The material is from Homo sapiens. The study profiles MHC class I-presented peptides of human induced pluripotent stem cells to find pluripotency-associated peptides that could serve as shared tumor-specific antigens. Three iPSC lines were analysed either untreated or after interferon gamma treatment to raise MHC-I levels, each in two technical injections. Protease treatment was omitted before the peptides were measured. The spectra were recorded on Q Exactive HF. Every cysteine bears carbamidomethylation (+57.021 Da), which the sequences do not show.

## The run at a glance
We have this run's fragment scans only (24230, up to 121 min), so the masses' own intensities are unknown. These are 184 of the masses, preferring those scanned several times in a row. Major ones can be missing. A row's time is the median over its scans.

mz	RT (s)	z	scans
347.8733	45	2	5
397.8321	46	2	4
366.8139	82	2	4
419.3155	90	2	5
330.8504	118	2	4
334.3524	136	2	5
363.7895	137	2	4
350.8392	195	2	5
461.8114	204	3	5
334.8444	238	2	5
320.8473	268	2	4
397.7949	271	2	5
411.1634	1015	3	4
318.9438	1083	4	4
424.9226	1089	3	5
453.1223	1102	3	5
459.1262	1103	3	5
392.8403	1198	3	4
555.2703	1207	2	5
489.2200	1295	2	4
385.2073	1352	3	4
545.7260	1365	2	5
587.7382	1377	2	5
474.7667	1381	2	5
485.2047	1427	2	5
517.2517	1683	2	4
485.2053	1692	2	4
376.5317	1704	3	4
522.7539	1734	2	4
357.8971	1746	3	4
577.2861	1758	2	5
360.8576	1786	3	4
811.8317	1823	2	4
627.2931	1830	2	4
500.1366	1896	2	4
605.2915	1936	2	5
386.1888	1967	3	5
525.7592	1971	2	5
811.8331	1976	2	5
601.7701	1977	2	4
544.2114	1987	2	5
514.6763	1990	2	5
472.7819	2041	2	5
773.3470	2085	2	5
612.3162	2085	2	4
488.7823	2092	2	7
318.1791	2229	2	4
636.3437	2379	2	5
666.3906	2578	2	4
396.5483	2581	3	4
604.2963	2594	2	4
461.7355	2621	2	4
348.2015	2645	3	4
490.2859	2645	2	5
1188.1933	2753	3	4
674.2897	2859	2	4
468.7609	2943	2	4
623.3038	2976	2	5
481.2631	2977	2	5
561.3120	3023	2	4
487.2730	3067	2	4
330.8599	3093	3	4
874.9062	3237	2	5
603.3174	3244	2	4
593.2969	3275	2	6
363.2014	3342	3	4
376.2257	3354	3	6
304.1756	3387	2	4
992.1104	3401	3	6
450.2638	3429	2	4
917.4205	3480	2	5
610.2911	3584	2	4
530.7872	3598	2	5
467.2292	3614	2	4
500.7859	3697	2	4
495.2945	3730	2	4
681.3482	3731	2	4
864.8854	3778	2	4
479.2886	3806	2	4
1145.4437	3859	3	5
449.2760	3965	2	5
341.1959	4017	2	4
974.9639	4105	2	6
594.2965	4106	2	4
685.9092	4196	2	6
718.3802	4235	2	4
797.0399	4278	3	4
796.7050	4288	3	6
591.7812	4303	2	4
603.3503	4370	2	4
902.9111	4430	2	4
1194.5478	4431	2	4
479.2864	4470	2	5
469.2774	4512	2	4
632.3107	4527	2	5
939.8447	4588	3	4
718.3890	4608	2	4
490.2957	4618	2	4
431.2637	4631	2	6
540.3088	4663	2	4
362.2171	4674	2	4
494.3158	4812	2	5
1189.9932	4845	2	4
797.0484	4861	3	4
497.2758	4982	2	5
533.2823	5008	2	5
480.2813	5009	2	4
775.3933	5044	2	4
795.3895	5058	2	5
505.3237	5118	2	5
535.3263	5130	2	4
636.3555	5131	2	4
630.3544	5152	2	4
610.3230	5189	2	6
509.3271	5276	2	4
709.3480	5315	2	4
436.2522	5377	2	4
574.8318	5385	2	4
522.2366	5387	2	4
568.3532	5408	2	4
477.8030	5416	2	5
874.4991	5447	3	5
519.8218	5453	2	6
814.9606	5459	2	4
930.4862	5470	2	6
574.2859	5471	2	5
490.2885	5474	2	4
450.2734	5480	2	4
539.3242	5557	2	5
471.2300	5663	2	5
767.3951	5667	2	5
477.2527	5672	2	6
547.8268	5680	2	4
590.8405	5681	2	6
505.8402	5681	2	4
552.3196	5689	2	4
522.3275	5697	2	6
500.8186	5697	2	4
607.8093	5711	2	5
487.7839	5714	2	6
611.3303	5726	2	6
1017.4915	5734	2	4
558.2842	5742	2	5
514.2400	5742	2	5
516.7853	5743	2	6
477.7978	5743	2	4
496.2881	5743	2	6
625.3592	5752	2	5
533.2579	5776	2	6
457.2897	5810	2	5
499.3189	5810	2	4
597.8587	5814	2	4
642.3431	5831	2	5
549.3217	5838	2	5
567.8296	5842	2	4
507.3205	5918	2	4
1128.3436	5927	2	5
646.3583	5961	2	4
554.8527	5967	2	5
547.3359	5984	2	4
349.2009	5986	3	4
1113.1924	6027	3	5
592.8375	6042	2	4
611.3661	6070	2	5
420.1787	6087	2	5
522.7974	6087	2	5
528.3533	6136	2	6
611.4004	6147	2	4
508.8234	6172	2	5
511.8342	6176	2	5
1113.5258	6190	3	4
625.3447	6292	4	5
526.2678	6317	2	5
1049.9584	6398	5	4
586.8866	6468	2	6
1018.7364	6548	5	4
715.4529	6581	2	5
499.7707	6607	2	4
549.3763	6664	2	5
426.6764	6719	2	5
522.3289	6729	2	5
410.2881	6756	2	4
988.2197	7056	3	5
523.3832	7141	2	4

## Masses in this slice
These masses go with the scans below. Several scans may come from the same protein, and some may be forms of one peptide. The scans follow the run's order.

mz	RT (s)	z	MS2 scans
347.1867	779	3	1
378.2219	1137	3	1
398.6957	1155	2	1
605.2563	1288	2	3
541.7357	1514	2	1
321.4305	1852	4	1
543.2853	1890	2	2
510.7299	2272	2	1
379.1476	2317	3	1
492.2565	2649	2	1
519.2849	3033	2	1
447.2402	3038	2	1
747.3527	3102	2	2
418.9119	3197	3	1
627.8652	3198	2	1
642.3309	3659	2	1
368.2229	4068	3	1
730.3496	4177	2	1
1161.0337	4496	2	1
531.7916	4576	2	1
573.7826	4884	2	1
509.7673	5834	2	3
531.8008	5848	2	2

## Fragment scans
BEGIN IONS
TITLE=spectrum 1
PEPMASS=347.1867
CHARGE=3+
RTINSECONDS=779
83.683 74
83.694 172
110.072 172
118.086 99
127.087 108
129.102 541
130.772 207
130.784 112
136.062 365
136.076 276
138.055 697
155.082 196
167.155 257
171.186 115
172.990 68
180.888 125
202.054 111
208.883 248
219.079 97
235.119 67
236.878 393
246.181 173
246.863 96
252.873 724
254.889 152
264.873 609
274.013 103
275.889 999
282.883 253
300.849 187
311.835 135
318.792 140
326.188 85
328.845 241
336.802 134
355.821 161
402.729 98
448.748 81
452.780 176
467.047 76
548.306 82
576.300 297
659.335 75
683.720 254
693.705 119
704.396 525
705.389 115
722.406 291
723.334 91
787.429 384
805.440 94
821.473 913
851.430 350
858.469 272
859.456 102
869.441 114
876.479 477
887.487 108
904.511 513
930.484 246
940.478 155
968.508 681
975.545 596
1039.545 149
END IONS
Explained peaks: {"immonium H": 110.072, "y1": 118.086, "b2-CH4SO": 155.082, "b2": 219.079, "y2": 246.181, "y7-NH3++": 402.729, "y7": 821.473, "b8-CH4SO": 858.469, "y8-CH4SO": 904.511, "y8": 968.508, "precursor": 1039.545}
Candidate: AM(ox)NARPHKV (prob. 0.90)
Source protein: Heterogeneous nuclear ribonucleoprotein A1 (HNRNPA1, P09651) (or a close relative)

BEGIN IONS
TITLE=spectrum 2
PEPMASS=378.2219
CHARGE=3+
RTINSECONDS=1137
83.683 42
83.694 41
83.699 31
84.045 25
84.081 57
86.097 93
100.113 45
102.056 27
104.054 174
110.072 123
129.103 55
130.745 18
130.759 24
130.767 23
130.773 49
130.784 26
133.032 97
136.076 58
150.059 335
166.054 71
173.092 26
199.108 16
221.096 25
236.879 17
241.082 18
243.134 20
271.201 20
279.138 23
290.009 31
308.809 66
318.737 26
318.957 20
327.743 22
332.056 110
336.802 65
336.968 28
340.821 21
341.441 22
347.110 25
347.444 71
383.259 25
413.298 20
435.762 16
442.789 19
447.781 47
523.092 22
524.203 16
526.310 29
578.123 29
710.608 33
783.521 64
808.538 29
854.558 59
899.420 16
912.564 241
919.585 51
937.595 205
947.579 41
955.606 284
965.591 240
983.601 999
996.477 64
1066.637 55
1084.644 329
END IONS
Explained peaks: {"immonium E-H2O": 84.045, "immonium K-NH3": 84.081, "immonium L/I": 86.097, "immonium E": 102.056, "immonium M": 104.054, "y1": 150.059, "y2": 221.096, "int IE": 243.134, "b4++": 271.201, "b5-H2O++": 318.737, "b5++": 327.743, "b6-H2O++": 383.259, "b3": 413.298, "b7-H2O++": 447.781, "b6": 783.521, "b7": 912.564, "a8": 955.606, "b8-H2O": 965.591, "b8": 983.601}
Candidate: RKKKIEEAM (prob. 0.99)
Source protein: Splicing factor 3B subunit 2 (SF3B2, Q13435)

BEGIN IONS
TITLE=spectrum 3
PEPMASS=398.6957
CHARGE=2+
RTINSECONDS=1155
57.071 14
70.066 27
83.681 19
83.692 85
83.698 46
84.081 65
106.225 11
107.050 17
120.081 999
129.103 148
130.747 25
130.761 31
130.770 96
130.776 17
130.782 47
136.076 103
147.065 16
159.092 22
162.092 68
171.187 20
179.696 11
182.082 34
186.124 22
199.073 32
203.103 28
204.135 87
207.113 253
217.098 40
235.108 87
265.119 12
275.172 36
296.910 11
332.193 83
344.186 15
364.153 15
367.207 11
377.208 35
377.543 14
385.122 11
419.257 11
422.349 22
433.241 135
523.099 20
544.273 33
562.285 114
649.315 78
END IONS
Explained peaks: {"immonium K-NH3": 84.081, "immonium F": 120.081, "y1-H2O": 129.103, "y2-H2O": 186.124, "y2": 204.135, "a2": 207.113, "b2-H2O": 217.098, "b2": 235.108, "y3": 275.172, "y4": 332.193, "b3": 364.153, "y5": 433.241, "y6-H2O": 544.273, "y6": 562.285, "y7": 649.315}
Candidate: FSETGAGK (prob. 0.99)
Source protein: Tubulin alpha-1B chain (TUBA1B, P68363) (or a close relative)

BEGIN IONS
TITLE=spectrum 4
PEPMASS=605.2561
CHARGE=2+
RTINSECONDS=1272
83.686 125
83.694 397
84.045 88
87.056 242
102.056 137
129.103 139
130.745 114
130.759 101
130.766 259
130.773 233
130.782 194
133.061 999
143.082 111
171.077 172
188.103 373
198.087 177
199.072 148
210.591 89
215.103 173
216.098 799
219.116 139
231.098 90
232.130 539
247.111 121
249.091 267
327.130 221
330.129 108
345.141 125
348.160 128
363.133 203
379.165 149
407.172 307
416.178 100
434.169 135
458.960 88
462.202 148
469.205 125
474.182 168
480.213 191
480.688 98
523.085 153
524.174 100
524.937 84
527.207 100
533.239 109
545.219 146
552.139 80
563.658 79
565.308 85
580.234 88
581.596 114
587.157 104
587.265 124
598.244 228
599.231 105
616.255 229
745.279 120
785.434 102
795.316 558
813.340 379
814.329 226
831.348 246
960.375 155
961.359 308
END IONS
Explained peaks: {"immonium E-H2O": 84.045, "a1": 87.056, "immonium E": 102.056, "y1": 133.061, "int AA": 143.082, "a2": 188.103, "b2-H2O": 198.087, "b2-NH3": 199.072, "y2-NH3": 215.103, "b2": 216.098, "int M(ox)V-CO": 219.116, "int TE": 231.098, "y2": 232.130, "int M(ox)V": 247.111, "int TM(ox)": 249.091, "b3-H2O": 327.130, "int EEA": 330.129, "b3": 345.141, "int TM(ox)V": 348.160, "int NTM(ox)": 363.133, "y3": 379.165, "int ANTM(ox)": 434.169, "y4-H2O": 462.202, "b4": 474.182, "y4": 480.213, "b5-H2O": 527.207, "b5": 545.219, "b6-H2O": 598.244, "b6-NH3": 599.231, "b6": 616.255, "b8-H2O": 813.340, "b8-NH3": 814.329, "b8": 831.348, "b9-H2O": 960.375, "b9-NH3": 961.359}
Candidate: NTEEAANTM(ox)VN (prob. 0.99)
Source protein: Polypyrimidine tract-binding protein 1 (PTBP1, P26599)

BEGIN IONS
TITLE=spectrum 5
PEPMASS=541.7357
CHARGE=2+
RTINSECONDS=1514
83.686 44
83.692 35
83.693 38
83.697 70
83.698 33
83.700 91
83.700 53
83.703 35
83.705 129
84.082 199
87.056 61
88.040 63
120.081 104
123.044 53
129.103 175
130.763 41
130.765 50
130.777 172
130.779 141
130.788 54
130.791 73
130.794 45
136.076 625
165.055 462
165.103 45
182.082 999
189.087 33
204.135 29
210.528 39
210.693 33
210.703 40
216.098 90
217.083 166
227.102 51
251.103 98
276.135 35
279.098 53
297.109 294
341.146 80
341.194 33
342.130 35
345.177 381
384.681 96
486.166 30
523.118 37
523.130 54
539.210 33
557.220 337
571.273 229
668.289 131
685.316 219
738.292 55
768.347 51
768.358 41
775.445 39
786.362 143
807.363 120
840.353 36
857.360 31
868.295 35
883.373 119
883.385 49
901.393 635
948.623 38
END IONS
Explained peaks: {"immonium K-NH3": 84.082, "immonium N": 87.056, "immonium D": 88.040, "immonium Y": 136.076, "y1": 182.082, "int TD-CO": 189.087, "int NT": 216.098, "int TD": 217.083, "int PE": 227.102, "y2-H2O": 279.098, "y2": 297.109, "int PEN": 341.146, "int DPE": 342.130, "b3": 345.177, "b7-H2O++": 384.681, "int PENTD": 557.220, "b5": 571.273, "b6-NH3": 668.289, "b6": 685.316, "y6": 738.292, "b7-H2O": 768.347, "b7": 786.362, "b8-H2O": 883.385, "b8": 901.393}
Candidate: KTDPENTDY (prob. 0.99)
Source protein: Splicing factor YJU2 (YJU2, Q9BW85)

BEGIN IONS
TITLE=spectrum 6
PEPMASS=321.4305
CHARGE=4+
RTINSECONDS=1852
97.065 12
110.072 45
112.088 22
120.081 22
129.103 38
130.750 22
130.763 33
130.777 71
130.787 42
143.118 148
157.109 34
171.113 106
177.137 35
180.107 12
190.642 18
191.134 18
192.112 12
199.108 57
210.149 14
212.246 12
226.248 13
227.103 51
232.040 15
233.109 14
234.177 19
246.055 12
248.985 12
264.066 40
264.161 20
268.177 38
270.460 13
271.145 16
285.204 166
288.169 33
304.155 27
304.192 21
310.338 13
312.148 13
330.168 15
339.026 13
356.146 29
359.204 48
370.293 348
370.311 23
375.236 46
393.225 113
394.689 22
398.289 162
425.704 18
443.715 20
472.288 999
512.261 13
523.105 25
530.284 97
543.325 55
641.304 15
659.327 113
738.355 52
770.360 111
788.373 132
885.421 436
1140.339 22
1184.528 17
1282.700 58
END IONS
Explained peaks: {"immonium H": 110.072, "immonium R-NH3": 112.088, "immonium F": 120.081, "b3-H2O++": 190.642, "b3-NH3++": 191.134, "int PE-CO": 199.108, "int PE": 227.103, "b2-NH3": 268.177, "b2": 285.204, "y5++": 330.168, "int PEE": 356.146, "a3": 370.293, "y3": 393.225, "y6++": 394.689, "b3": 398.289, "y4": 530.284, "y5": 659.327, "y6-H2O": 770.360, "y6": 788.373, "y7": 885.421, "precursor": 1282.700}
Candidate: RKLPEEHARF (prob. 0.99)
Source protein: Protein kinase C iota type (PRKCI, P41743) (or a close relative)

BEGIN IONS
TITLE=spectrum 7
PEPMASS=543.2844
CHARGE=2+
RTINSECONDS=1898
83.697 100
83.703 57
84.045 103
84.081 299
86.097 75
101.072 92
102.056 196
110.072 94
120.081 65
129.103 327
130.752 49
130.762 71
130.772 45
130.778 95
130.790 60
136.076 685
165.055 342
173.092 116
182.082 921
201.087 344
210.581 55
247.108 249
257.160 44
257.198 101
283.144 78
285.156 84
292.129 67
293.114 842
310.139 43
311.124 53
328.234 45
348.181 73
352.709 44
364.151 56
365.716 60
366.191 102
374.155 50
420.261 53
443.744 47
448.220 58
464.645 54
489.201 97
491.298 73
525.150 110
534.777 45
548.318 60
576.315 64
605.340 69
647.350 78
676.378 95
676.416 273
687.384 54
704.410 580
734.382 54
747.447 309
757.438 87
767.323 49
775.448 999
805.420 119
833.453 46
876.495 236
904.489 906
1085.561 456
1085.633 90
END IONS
Explained peaks: {"immonium E-H2O": 84.045, "immonium K-NH3": 84.081, "immonium E": 102.056, "immonium Y": 136.076, "int AE-CO": 173.092, "y1": 182.082, "int AE": 201.087, "b2": 257.198, "int AGGV": 285.156, "int YAG": 292.129, "y2-H2O": 293.114, "y2": 311.124, "b7++": 352.709, "y3-H2O": 364.151, "b3": 420.261, "b9-H2O++": 443.744, "b4": 491.298, "precursor-NH3++": 534.777, "b5": 548.318, "b6": 605.340, "a7": 676.416, "b7-NH3": 687.384, "b7": 704.410, "a8": 747.447, "b8-H2O": 757.438, "b8": 775.448, "a9": 876.495, "b9": 904.489, "precursor": 1085.561}
Candidate: KKYAGGVAEY (prob. 0.99)
Source protein: GMP reductase 2 (GMPR2, Q9P2T1)

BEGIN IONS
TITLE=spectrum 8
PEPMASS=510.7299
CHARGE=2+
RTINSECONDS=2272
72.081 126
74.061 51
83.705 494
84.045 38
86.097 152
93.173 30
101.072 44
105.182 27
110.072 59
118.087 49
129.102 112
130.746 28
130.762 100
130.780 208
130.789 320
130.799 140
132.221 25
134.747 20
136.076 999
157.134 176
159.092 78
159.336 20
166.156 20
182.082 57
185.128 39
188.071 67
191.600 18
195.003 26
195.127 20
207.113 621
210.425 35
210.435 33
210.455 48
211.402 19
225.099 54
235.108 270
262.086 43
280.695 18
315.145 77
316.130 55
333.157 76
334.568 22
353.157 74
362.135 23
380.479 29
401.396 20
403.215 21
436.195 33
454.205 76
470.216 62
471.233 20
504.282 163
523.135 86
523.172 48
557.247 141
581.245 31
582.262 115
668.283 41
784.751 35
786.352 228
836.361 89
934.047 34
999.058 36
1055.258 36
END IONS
Explained peaks: {"immonium T": 74.061, "immonium Q-NH3": 84.045, "immonium Q": 101.072, "immonium H": 110.072, "immonium Y": 136.076, "immonium W": 159.092, "a2": 207.113, "int SH": 225.099, "b2": 235.108, "y2-H2O": 315.145, "y2-NH3": 316.130, "y2": 333.157, "int QSH": 353.157, "int TQSH": 454.205, "y3": 470.216, "y4": 557.247, "y5-NH3": 668.283, "y6": 786.352}
Candidate: YATQSHQW (prob. 0.99)
Source protein: Metastasis-associated protein MTA3 (MTA3, Q9BTC8)

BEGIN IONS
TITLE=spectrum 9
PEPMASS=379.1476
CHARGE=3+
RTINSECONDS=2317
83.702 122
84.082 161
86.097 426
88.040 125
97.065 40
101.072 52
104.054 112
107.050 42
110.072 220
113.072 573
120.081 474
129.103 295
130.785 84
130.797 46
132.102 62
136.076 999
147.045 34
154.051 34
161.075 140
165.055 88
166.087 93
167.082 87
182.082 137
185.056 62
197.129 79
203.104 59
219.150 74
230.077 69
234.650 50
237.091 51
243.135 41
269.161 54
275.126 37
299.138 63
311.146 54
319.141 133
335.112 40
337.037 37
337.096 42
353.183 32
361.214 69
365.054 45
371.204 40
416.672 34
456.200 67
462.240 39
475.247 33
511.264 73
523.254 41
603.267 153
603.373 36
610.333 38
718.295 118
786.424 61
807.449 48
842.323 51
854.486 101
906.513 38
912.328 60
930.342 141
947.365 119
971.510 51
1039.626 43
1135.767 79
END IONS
Explained peaks: {"immonium D": 88.040, "immonium M": 104.054, "immonium H": 110.072, "immonium F": 120.081, "immonium Y": 136.076, "a2": 161.075, "y1": 182.082, "int DN": 230.077, "int HH": 275.126, "y2": 319.141, "y6++": 416.672, "y3": 456.200, "y4": 603.267, "y5": 718.295, "y7-NH3": 930.342, "y7": 947.365}
Candidate: GMDNDFHHY (prob. 0.99)
Source protein: Exosome complex exonuclease RRP44 (DIS3, Q9Y2L1)

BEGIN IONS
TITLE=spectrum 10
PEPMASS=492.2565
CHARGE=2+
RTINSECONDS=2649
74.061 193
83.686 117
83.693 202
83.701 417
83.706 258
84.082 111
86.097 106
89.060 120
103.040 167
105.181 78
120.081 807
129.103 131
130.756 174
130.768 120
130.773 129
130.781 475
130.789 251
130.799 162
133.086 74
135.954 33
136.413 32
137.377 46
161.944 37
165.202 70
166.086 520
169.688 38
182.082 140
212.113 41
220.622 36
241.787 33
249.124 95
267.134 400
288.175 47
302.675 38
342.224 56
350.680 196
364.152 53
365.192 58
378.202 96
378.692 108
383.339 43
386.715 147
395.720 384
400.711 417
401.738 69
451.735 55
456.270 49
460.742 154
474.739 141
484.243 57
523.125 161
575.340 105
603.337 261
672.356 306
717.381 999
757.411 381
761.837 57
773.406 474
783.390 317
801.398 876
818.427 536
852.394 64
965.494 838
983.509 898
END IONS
Explained peaks: {"immonium T": 74.061, "immonium K-NH3": 84.082, "immonium F": 120.081, "y1": 166.086, "y2-H2O": 249.124, "y2": 267.134, "b3": 342.224, "b7-NH3++": 350.680, "y3-NH3": 364.152, "b8-H2O++": 400.711, "b5": 456.270, "a6": 575.340, "b6": 603.337, "b7": 717.381, "b8-NH3": 801.398, "b8": 818.427, "precursor": 983.509}
Candidate: GKRGGFNTF (prob. 0.99)
Source protein: Probable ATP-dependent RNA helicase DDX5 (DDX5, P17844)

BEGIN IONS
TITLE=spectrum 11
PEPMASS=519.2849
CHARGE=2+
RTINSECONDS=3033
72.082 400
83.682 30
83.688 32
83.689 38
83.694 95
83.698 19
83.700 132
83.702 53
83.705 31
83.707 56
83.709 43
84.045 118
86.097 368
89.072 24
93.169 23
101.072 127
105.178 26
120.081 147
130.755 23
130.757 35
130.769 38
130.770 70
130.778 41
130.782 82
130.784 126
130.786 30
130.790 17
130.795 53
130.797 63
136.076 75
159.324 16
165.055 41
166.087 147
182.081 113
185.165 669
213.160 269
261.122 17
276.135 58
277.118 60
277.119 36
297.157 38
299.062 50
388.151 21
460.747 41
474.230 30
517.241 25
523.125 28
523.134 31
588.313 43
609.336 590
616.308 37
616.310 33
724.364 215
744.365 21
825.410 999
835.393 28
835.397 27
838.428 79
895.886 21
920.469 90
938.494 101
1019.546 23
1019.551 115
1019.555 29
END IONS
Explained peaks: {"immonium V": 72.082, "immonium L/I": 86.097, "immonium Y": 136.076, "y1": 182.081, "a2": 185.165, "b2": 213.160, "y8-H2O++": 460.747, "int TDTR": 474.230, "y5": 609.336, "y6": 724.364, "y7": 825.410, "y8": 938.494}
Candidate: VLTDTRGLY (prob. 0.99)
Source protein: Proline-rich protein 7 (PRR7, Q8TB68)

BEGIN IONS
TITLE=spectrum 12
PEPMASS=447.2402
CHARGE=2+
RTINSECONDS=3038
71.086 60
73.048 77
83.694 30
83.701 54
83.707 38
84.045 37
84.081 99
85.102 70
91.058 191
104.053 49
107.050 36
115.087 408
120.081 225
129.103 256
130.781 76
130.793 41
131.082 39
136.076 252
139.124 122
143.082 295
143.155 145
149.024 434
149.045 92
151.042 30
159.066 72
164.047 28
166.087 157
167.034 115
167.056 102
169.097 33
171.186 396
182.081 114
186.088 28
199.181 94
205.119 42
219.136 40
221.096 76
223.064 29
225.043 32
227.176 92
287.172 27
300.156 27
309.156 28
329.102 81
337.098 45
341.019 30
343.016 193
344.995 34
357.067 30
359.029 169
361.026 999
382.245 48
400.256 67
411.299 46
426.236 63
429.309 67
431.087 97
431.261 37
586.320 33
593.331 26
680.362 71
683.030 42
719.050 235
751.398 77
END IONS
Explained peaks: {"immonium E-H2O": 84.045, "immonium K-NH3": 84.081, "a2": 115.087, "immonium F": 120.081, "b2": 143.082, "y1": 166.087, "y5": 593.331, "y6": 680.362, "y7": 751.398}
Candidate: AAASKLGEF (prob. 0.98)
Source protein: Serine/threonine-protein phosphatase 2A 65 kDa regulatory subunit A alpha isoform (PPP2R1A, P30153) (or a close relative)

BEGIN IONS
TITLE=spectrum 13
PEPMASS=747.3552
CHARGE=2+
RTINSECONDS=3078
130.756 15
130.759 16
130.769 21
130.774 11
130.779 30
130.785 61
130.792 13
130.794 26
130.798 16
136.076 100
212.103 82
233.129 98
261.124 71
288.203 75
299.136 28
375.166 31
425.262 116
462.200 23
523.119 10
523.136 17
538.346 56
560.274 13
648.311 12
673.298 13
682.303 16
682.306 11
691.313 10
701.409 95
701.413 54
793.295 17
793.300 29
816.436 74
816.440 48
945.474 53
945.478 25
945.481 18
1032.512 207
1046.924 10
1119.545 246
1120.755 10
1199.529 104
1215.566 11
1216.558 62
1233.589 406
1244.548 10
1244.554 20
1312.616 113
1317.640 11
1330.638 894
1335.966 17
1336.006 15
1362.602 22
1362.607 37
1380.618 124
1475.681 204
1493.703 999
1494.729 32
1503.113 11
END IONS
Explained peaks: {"immonium Y": 136.076, "int PN": 212.103, "a2": 233.129, "b2": 261.124, "y2": 288.203, "int PNS": 299.136, "b3": 375.166, "y3": 425.262, "b4": 462.200, "y4": 538.346, "y9++": 560.274, "b11-NH3++": 673.298, "y5": 701.409, "b7": 793.300, "y6": 816.436, "y7": 945.478, "y8": 1032.512, "y9": 1119.545, "y10-H2O": 1215.566, "y10-NH3": 1216.558, "y10": 1233.589, "y11": 1330.638, "b11": 1362.607, "precursor": 1493.703}
Candidate: YPNSSEDYIHRI (prob. 0.99)
Source protein: Probable ATP-dependent RNA helicase DDX5 (DDX5, P17844)

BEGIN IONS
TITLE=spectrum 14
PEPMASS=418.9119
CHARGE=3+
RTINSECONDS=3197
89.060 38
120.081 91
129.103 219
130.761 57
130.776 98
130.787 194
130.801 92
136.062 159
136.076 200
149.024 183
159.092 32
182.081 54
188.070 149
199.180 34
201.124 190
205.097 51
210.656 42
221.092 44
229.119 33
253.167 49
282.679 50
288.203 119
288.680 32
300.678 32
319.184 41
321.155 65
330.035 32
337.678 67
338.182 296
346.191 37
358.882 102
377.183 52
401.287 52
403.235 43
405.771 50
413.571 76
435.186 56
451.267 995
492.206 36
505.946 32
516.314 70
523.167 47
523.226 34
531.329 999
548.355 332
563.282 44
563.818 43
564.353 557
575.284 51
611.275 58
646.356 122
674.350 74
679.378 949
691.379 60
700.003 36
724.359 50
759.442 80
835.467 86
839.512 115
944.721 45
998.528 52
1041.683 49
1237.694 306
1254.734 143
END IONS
Explained peaks: {"b2++": 129.103, "immonium Y": 136.076, "y1": 182.081, "int DL-CO": 201.124, "int YG": 221.092, "int DL": 229.119, "y4++": 282.679, "b5++": 288.680, "y2-NH3": 321.155, "b6-NH3++": 337.678, "y2": 338.182, "b6++": 346.191, "b3-NH3": 403.235, "int YGVD": 435.186, "y3": 451.267, "y9++": 563.818, "y4": 564.353, "b6-NH3": 674.350, "y5": 679.378, "b6": 691.379, "y7": 835.467, "y8": 998.528}
Candidate: KKYGVDLIRY (prob. 0.99)
Source protein: WD repeat-containing protein 82 (WDR82, Q6UXN9)

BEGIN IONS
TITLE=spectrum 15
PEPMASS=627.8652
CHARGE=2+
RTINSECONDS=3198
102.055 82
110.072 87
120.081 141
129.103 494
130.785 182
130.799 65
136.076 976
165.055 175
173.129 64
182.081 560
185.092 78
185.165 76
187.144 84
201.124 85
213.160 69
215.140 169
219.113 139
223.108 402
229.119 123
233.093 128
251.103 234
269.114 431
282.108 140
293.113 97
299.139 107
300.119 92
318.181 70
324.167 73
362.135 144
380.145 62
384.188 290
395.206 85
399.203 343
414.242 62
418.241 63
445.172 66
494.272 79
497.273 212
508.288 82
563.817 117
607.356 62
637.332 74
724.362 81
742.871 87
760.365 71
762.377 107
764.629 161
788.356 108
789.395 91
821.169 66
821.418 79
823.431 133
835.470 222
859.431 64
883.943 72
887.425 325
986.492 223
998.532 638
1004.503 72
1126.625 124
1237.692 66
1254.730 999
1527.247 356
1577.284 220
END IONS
Same neutral mass as scan 14, in a different charge state and at about the same time. Recurring here: that scan's y1, y7, y8 and y9++.
Explained peaks: {"immonium Y": 136.076, "y1": 182.081, "y7++": 418.241, "y9++": 563.817, "y7": 835.470, "y8": 998.532, "y9": 1126.625, "precursor": 1254.730}
Candidate: KKYGVDLIRY (prob. 0.90)
Source protein: WD repeat-containing protein 82 (WDR82, Q6UXN9)
Likely also present: YSELASHVVSY (2+, m/z 627.81): b2 251.103, y2 269.114, b3 380.145, y7 762.377, b7 788.356, b8 887.425, b9 986.492, y9 1004.503

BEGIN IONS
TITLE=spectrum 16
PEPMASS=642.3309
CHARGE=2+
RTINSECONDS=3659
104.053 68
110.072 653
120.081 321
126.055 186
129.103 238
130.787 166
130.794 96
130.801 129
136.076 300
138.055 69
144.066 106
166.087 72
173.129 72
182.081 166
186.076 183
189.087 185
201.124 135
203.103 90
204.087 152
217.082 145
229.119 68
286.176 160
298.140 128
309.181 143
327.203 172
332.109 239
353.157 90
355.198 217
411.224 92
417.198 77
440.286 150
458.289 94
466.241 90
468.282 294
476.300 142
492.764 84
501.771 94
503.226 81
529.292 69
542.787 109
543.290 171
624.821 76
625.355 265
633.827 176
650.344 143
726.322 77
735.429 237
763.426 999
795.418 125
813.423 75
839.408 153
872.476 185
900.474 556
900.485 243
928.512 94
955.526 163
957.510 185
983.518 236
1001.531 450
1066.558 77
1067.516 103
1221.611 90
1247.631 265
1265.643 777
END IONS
Explained peaks: {"immonium H": 110.072, "immonium F": 120.081, "immonium Y": 136.076, "y1": 182.081, "b8-NH3++": 492.764, "y4-H2O": 503.226, "b9-H2O++": 542.787, "precursor-NH3++": 633.827, "b5": 650.344, "a6": 735.429, "b6": 763.426, "b7": 900.485, "b8-H2O": 983.518, "b8": 1001.531}
Candidate: RQAFFLHTTY (prob. 0.99)
Source protein: Metastasis-associated protein MTA3 (MTA3, Q9BTC8)

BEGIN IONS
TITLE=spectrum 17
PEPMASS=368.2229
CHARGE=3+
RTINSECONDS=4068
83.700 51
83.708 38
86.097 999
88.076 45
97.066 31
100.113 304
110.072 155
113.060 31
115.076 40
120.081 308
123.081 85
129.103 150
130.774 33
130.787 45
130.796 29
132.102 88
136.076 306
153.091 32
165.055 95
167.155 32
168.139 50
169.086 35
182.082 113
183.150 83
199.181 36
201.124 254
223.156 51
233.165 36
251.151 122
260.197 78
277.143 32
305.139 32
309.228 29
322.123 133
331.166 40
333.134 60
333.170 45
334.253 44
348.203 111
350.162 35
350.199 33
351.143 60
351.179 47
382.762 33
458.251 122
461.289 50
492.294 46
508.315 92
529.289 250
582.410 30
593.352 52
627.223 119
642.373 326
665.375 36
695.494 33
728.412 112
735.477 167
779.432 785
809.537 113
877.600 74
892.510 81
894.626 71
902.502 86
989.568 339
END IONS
Explained peaks: {"immonium L/I": 86.097, "immonium H": 110.072, "a2": 183.150, "int LH-CO": 223.156, "int LH": 251.151, "int PLH": 348.203, "y3": 458.251, "b4": 461.289, "y4": 529.289, "y5": 642.373, "y6": 779.432, "y7": 892.510, "y8": 989.568}
Candidate: LPLHIAPRW (prob. 0.99)
Source protein: E3 ubiquitin-protein ligase ZNRF1 (ZNRF1, Q8ND25)

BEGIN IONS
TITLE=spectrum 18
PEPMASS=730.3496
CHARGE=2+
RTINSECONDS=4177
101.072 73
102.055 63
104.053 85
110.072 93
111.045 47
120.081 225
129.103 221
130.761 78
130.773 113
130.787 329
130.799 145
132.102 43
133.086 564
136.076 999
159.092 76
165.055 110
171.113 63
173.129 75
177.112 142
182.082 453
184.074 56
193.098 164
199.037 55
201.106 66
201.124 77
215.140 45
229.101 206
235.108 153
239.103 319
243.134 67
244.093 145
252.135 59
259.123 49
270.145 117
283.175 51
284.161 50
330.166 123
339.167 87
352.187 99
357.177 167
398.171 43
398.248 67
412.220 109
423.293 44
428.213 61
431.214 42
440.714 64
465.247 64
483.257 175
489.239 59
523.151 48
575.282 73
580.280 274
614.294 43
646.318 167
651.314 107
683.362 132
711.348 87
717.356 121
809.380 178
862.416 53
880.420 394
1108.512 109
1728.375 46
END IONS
Explained peaks: {"immonium M": 104.053, "immonium Y": 136.076, "y1": 182.082, "b2": 235.108, "y2": 239.103, "int PAT-H2O": 252.135, "int PAT": 270.145, "y3": 352.187, "b3": 398.171, "int PATAA": 412.220, "int PATAAA": 483.257, "y5": 580.280, "y6": 651.314, "b8": 809.380, "b9-H2O": 862.416, "b9": 880.420, "b11": 1108.512}
Candidate: YAYPATAAAPMIGY (prob. 0.99)
Source protein: Probable ATP-dependent RNA helicase DDX5 (DDX5, P17844)

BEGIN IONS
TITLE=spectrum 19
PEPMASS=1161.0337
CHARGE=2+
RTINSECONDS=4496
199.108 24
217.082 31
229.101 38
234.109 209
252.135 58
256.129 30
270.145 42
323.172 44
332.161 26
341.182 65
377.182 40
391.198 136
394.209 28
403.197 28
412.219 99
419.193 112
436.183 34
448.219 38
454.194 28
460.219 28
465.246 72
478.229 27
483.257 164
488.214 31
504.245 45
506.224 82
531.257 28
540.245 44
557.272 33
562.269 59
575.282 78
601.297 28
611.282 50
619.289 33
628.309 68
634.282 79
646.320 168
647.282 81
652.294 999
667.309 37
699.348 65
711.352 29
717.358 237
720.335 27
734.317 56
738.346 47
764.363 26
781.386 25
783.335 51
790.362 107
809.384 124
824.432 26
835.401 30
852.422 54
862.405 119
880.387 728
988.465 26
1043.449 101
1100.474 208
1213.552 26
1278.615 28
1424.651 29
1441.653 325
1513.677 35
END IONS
Relative to scan 18, the neutral mass is about 861.37 Da heavier. The peaks in common include that scan's b8. Moved by the same mass: scan 18's y1 to 1043.449 (y9 here), y2 to 1100.474 (y10 here), y3 to 1213.552 (y11 here), y5 to 1441.653 (y13 here).
Explained peaks: {"int PT": 199.108, "y2-NH3": 217.082, "int PM": 229.101, "y2": 234.109, "int PAT-H2O": 252.135, "int PTG": 256.129, "int PAT": 270.145, "int AYP": 332.161, "int PATA": 341.182, "int AYPA": 403.197, "int PATAA": 412.219, "int PTGY": 419.193, "y4-H2O": 436.183, "y4": 454.194, "int PATAAA": 483.257, "int PTGYS": 506.224, "int PMIGY": 562.269, "y6-H2O": 634.282, "int PMPTGY": 647.282, "y6": 652.294, "b6": 667.309, "b7-H2O": 720.335, "b7": 738.346, "a8": 781.386, "y7": 783.335, "b8": 809.384, "b9-H2O": 862.405, "y8": 880.387, "y9": 1043.449, "y10": 1100.474, "y11": 1213.552, "b13": 1278.615, "y13": 1441.653}
Candidate: YAYPATAAAPMIGYPMPTGYSQ (prob. 0.99)
Source protein: Probable ATP-dependent RNA helicase DDX5 (DDX5, P17844)

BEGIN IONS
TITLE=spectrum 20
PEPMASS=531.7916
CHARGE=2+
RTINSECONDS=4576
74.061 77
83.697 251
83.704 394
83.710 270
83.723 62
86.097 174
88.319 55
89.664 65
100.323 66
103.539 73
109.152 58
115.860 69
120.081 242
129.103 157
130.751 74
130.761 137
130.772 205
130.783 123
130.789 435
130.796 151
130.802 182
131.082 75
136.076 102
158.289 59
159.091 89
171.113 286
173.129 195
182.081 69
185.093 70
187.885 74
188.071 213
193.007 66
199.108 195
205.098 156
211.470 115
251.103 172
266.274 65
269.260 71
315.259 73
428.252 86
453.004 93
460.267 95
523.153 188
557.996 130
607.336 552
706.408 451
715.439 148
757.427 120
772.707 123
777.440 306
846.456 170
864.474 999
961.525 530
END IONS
Explained peaks: {"a1": 74.061, "immonium F": 120.081, "immonium W": 159.091, "a2": 171.113, "int PS": 185.093, "b2": 199.108, "y1": 205.098, "y3": 460.267, "y4": 607.336, "y5": 706.408, "y6": 777.440, "y7-H2O": 846.456, "y7": 864.474, "y8": 961.525}
Candidate: TPSAVFRVW (prob. 0.99)
Source protein: Aladin (AAAS, Q9NRG9)

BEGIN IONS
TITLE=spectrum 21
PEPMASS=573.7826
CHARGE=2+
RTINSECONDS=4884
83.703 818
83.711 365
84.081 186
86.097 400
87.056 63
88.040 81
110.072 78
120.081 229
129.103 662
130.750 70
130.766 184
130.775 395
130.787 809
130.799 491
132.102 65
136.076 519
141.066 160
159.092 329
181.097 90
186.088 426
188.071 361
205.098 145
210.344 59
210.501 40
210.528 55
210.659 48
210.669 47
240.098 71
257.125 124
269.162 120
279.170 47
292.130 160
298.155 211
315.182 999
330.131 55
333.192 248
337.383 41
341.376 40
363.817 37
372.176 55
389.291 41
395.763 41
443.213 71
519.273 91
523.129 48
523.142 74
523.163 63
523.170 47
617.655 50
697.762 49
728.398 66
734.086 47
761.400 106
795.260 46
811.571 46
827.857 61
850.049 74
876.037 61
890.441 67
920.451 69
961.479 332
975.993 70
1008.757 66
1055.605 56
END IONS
Explained peaks: {"immonium K-NH3": 84.081, "immonium L/I": 86.097, "a1": 87.056, "immonium W": 159.092, "b2": 186.088, "y1": 205.098, "b3-NH3": 240.098, "b3": 257.125, "y2-H2O": 315.182, "int AEE": 330.131, "y2": 333.192, "int EEL": 372.176, "int AEEL": 443.213, "y3": 519.273, "y5": 761.400, "y6": 890.441, "y7": 961.479}
Candidate: NAAEELWKW (prob. 0.99)
Source protein: Centrosome-associated protein 350 (CEP350, Q5VT06)

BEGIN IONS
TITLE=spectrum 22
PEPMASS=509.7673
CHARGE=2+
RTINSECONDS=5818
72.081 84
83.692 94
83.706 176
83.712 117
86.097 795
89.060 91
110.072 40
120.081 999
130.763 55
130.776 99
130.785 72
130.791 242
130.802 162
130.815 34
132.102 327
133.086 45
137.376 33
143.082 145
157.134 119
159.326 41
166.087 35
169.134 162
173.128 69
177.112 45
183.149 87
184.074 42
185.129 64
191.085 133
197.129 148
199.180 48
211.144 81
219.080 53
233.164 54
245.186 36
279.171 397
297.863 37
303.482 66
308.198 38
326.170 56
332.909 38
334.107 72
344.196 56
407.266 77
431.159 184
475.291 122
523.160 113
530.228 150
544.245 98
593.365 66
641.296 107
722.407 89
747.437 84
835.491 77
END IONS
Explained peaks: {"immonium V": 72.081, "immonium L/I": 86.097, "immonium F": 120.081, "y1": 132.102, "int PV-CO": 169.134, "int PL-CO": 183.149, "a2": 191.085, "int PV": 197.129, "int PL": 211.144, "b2": 219.080, "y2": 279.171, "int PLP": 308.198, "int DPL": 326.170, "b3": 334.107, "int PVF": 344.196, "int PLPV": 407.266, "b4": 431.159, "y4": 475.291, "b5": 544.245, "b6": 641.296}
Candidate: SMDPLPVFL (prob. 0.99)
Source protein: Pogo transposable element with ZNF domain (POGZ, Q7Z3K3)

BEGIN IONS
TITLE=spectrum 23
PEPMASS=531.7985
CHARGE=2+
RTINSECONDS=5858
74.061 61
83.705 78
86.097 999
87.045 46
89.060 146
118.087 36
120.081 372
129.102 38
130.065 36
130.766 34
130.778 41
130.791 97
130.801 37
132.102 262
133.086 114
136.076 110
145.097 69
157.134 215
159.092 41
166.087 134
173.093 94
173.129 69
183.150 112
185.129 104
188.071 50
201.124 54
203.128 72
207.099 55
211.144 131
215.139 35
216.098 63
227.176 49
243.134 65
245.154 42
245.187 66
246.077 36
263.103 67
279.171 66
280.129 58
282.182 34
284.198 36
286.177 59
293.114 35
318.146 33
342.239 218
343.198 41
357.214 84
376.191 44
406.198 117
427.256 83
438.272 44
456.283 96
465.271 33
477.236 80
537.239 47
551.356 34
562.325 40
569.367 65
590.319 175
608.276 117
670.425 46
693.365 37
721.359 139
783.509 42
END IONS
Explained peaks: {"immonium L/I": 86.097, "y1": 132.102, "immonium Y": 136.076, "a2": 157.134, "b2": 185.129, "y2-H2O": 227.176, "y2": 245.187, "y3": 342.239, "int IEY": 406.198, "b4": 427.256, "int IEYM": 537.239, "a5": 562.325, "b5": 590.319, "a6": 693.365, "b6": 721.359}
Candidate: AIIEYMPLL (prob. 0.99)
Source protein: Serine/threonine-protein phosphatase 2A 65 kDa regulatory subunit A alpha isoform (PPP2R1A, P30153) (or a close relative)

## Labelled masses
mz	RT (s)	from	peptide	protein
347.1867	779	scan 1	AM(ox)NARPHKV	HNRNPA1 (or a close relative)
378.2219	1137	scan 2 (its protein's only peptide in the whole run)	RKKKIEEAM	SF3B2 (rests on one peptide)
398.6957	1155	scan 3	FSETGAGK	TUBA1B (or a close relative)
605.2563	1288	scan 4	NTEEAANTM(ox)VN	PTBP1
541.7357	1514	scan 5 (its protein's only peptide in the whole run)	KTDPENTDY	YJU2 (rests on one peptide)
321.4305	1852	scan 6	RKLPEEHARF	PRKCI (or a close relative)
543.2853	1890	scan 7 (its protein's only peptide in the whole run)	KKYAGGVAEY	GMPR2 (rests on one peptide)
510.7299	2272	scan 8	YATQSHQW	MTA3
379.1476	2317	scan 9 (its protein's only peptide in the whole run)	GMDNDFHHY	DIS3 (rests on one peptide)
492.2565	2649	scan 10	GKRGGFNTF	DDX5
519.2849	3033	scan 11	VLTDTRGLY	PRR7
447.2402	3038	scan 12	AAASKLGEF	PPP2R1A (or a close relative)
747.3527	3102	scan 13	YPNSSEDYIHRI	DDX5
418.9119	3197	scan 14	KKYGVDLIRY	WDR82
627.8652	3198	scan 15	KKYGVDLIRY	WDR82
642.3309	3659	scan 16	RQAFFLHTTY	MTA3
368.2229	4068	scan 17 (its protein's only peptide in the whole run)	LPLHIAPRW	ZNRF1 (rests on one peptide)
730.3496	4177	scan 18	YAYPATAAAPMIGY	DDX5
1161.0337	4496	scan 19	YAYPATAAAPMIGYPMPTGYSQ	DDX5
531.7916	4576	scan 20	TPSAVFRVW	AAAS
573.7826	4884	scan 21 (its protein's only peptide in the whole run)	NAAEELWKW	CEP350 (rests on one peptide)
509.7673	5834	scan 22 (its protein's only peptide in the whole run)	SMDPLPVFL	POGZ (rests on one peptide)
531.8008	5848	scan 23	AIIEYMPLL	PPP2R1A (or a close relative)

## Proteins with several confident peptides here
- Scans 8 and 16: 2 peptides of Metastasis-associated protein MTA3 (MTA3, Q9BTC8). These scans cover residues 383-390 and 465-474 of its 594 residues.
- Scans 10, 13, 18 and 19: 4 peptides of Probable ATP-dependent RNA helicase DDX5 (DDX5, P17844). These scans cover residues 418-429, 500-508 and 593-614 of its 614 residues.
- Scans 12 and 23: 2 peptides of Serine/threonine-protein phosphatase 2A 65 kDa regulatory subunit A alpha isoform (PPP2R1A, P30153). These scans cover residues 184-192 and 422-430 of its 589 residues. Each could also come from a close relative.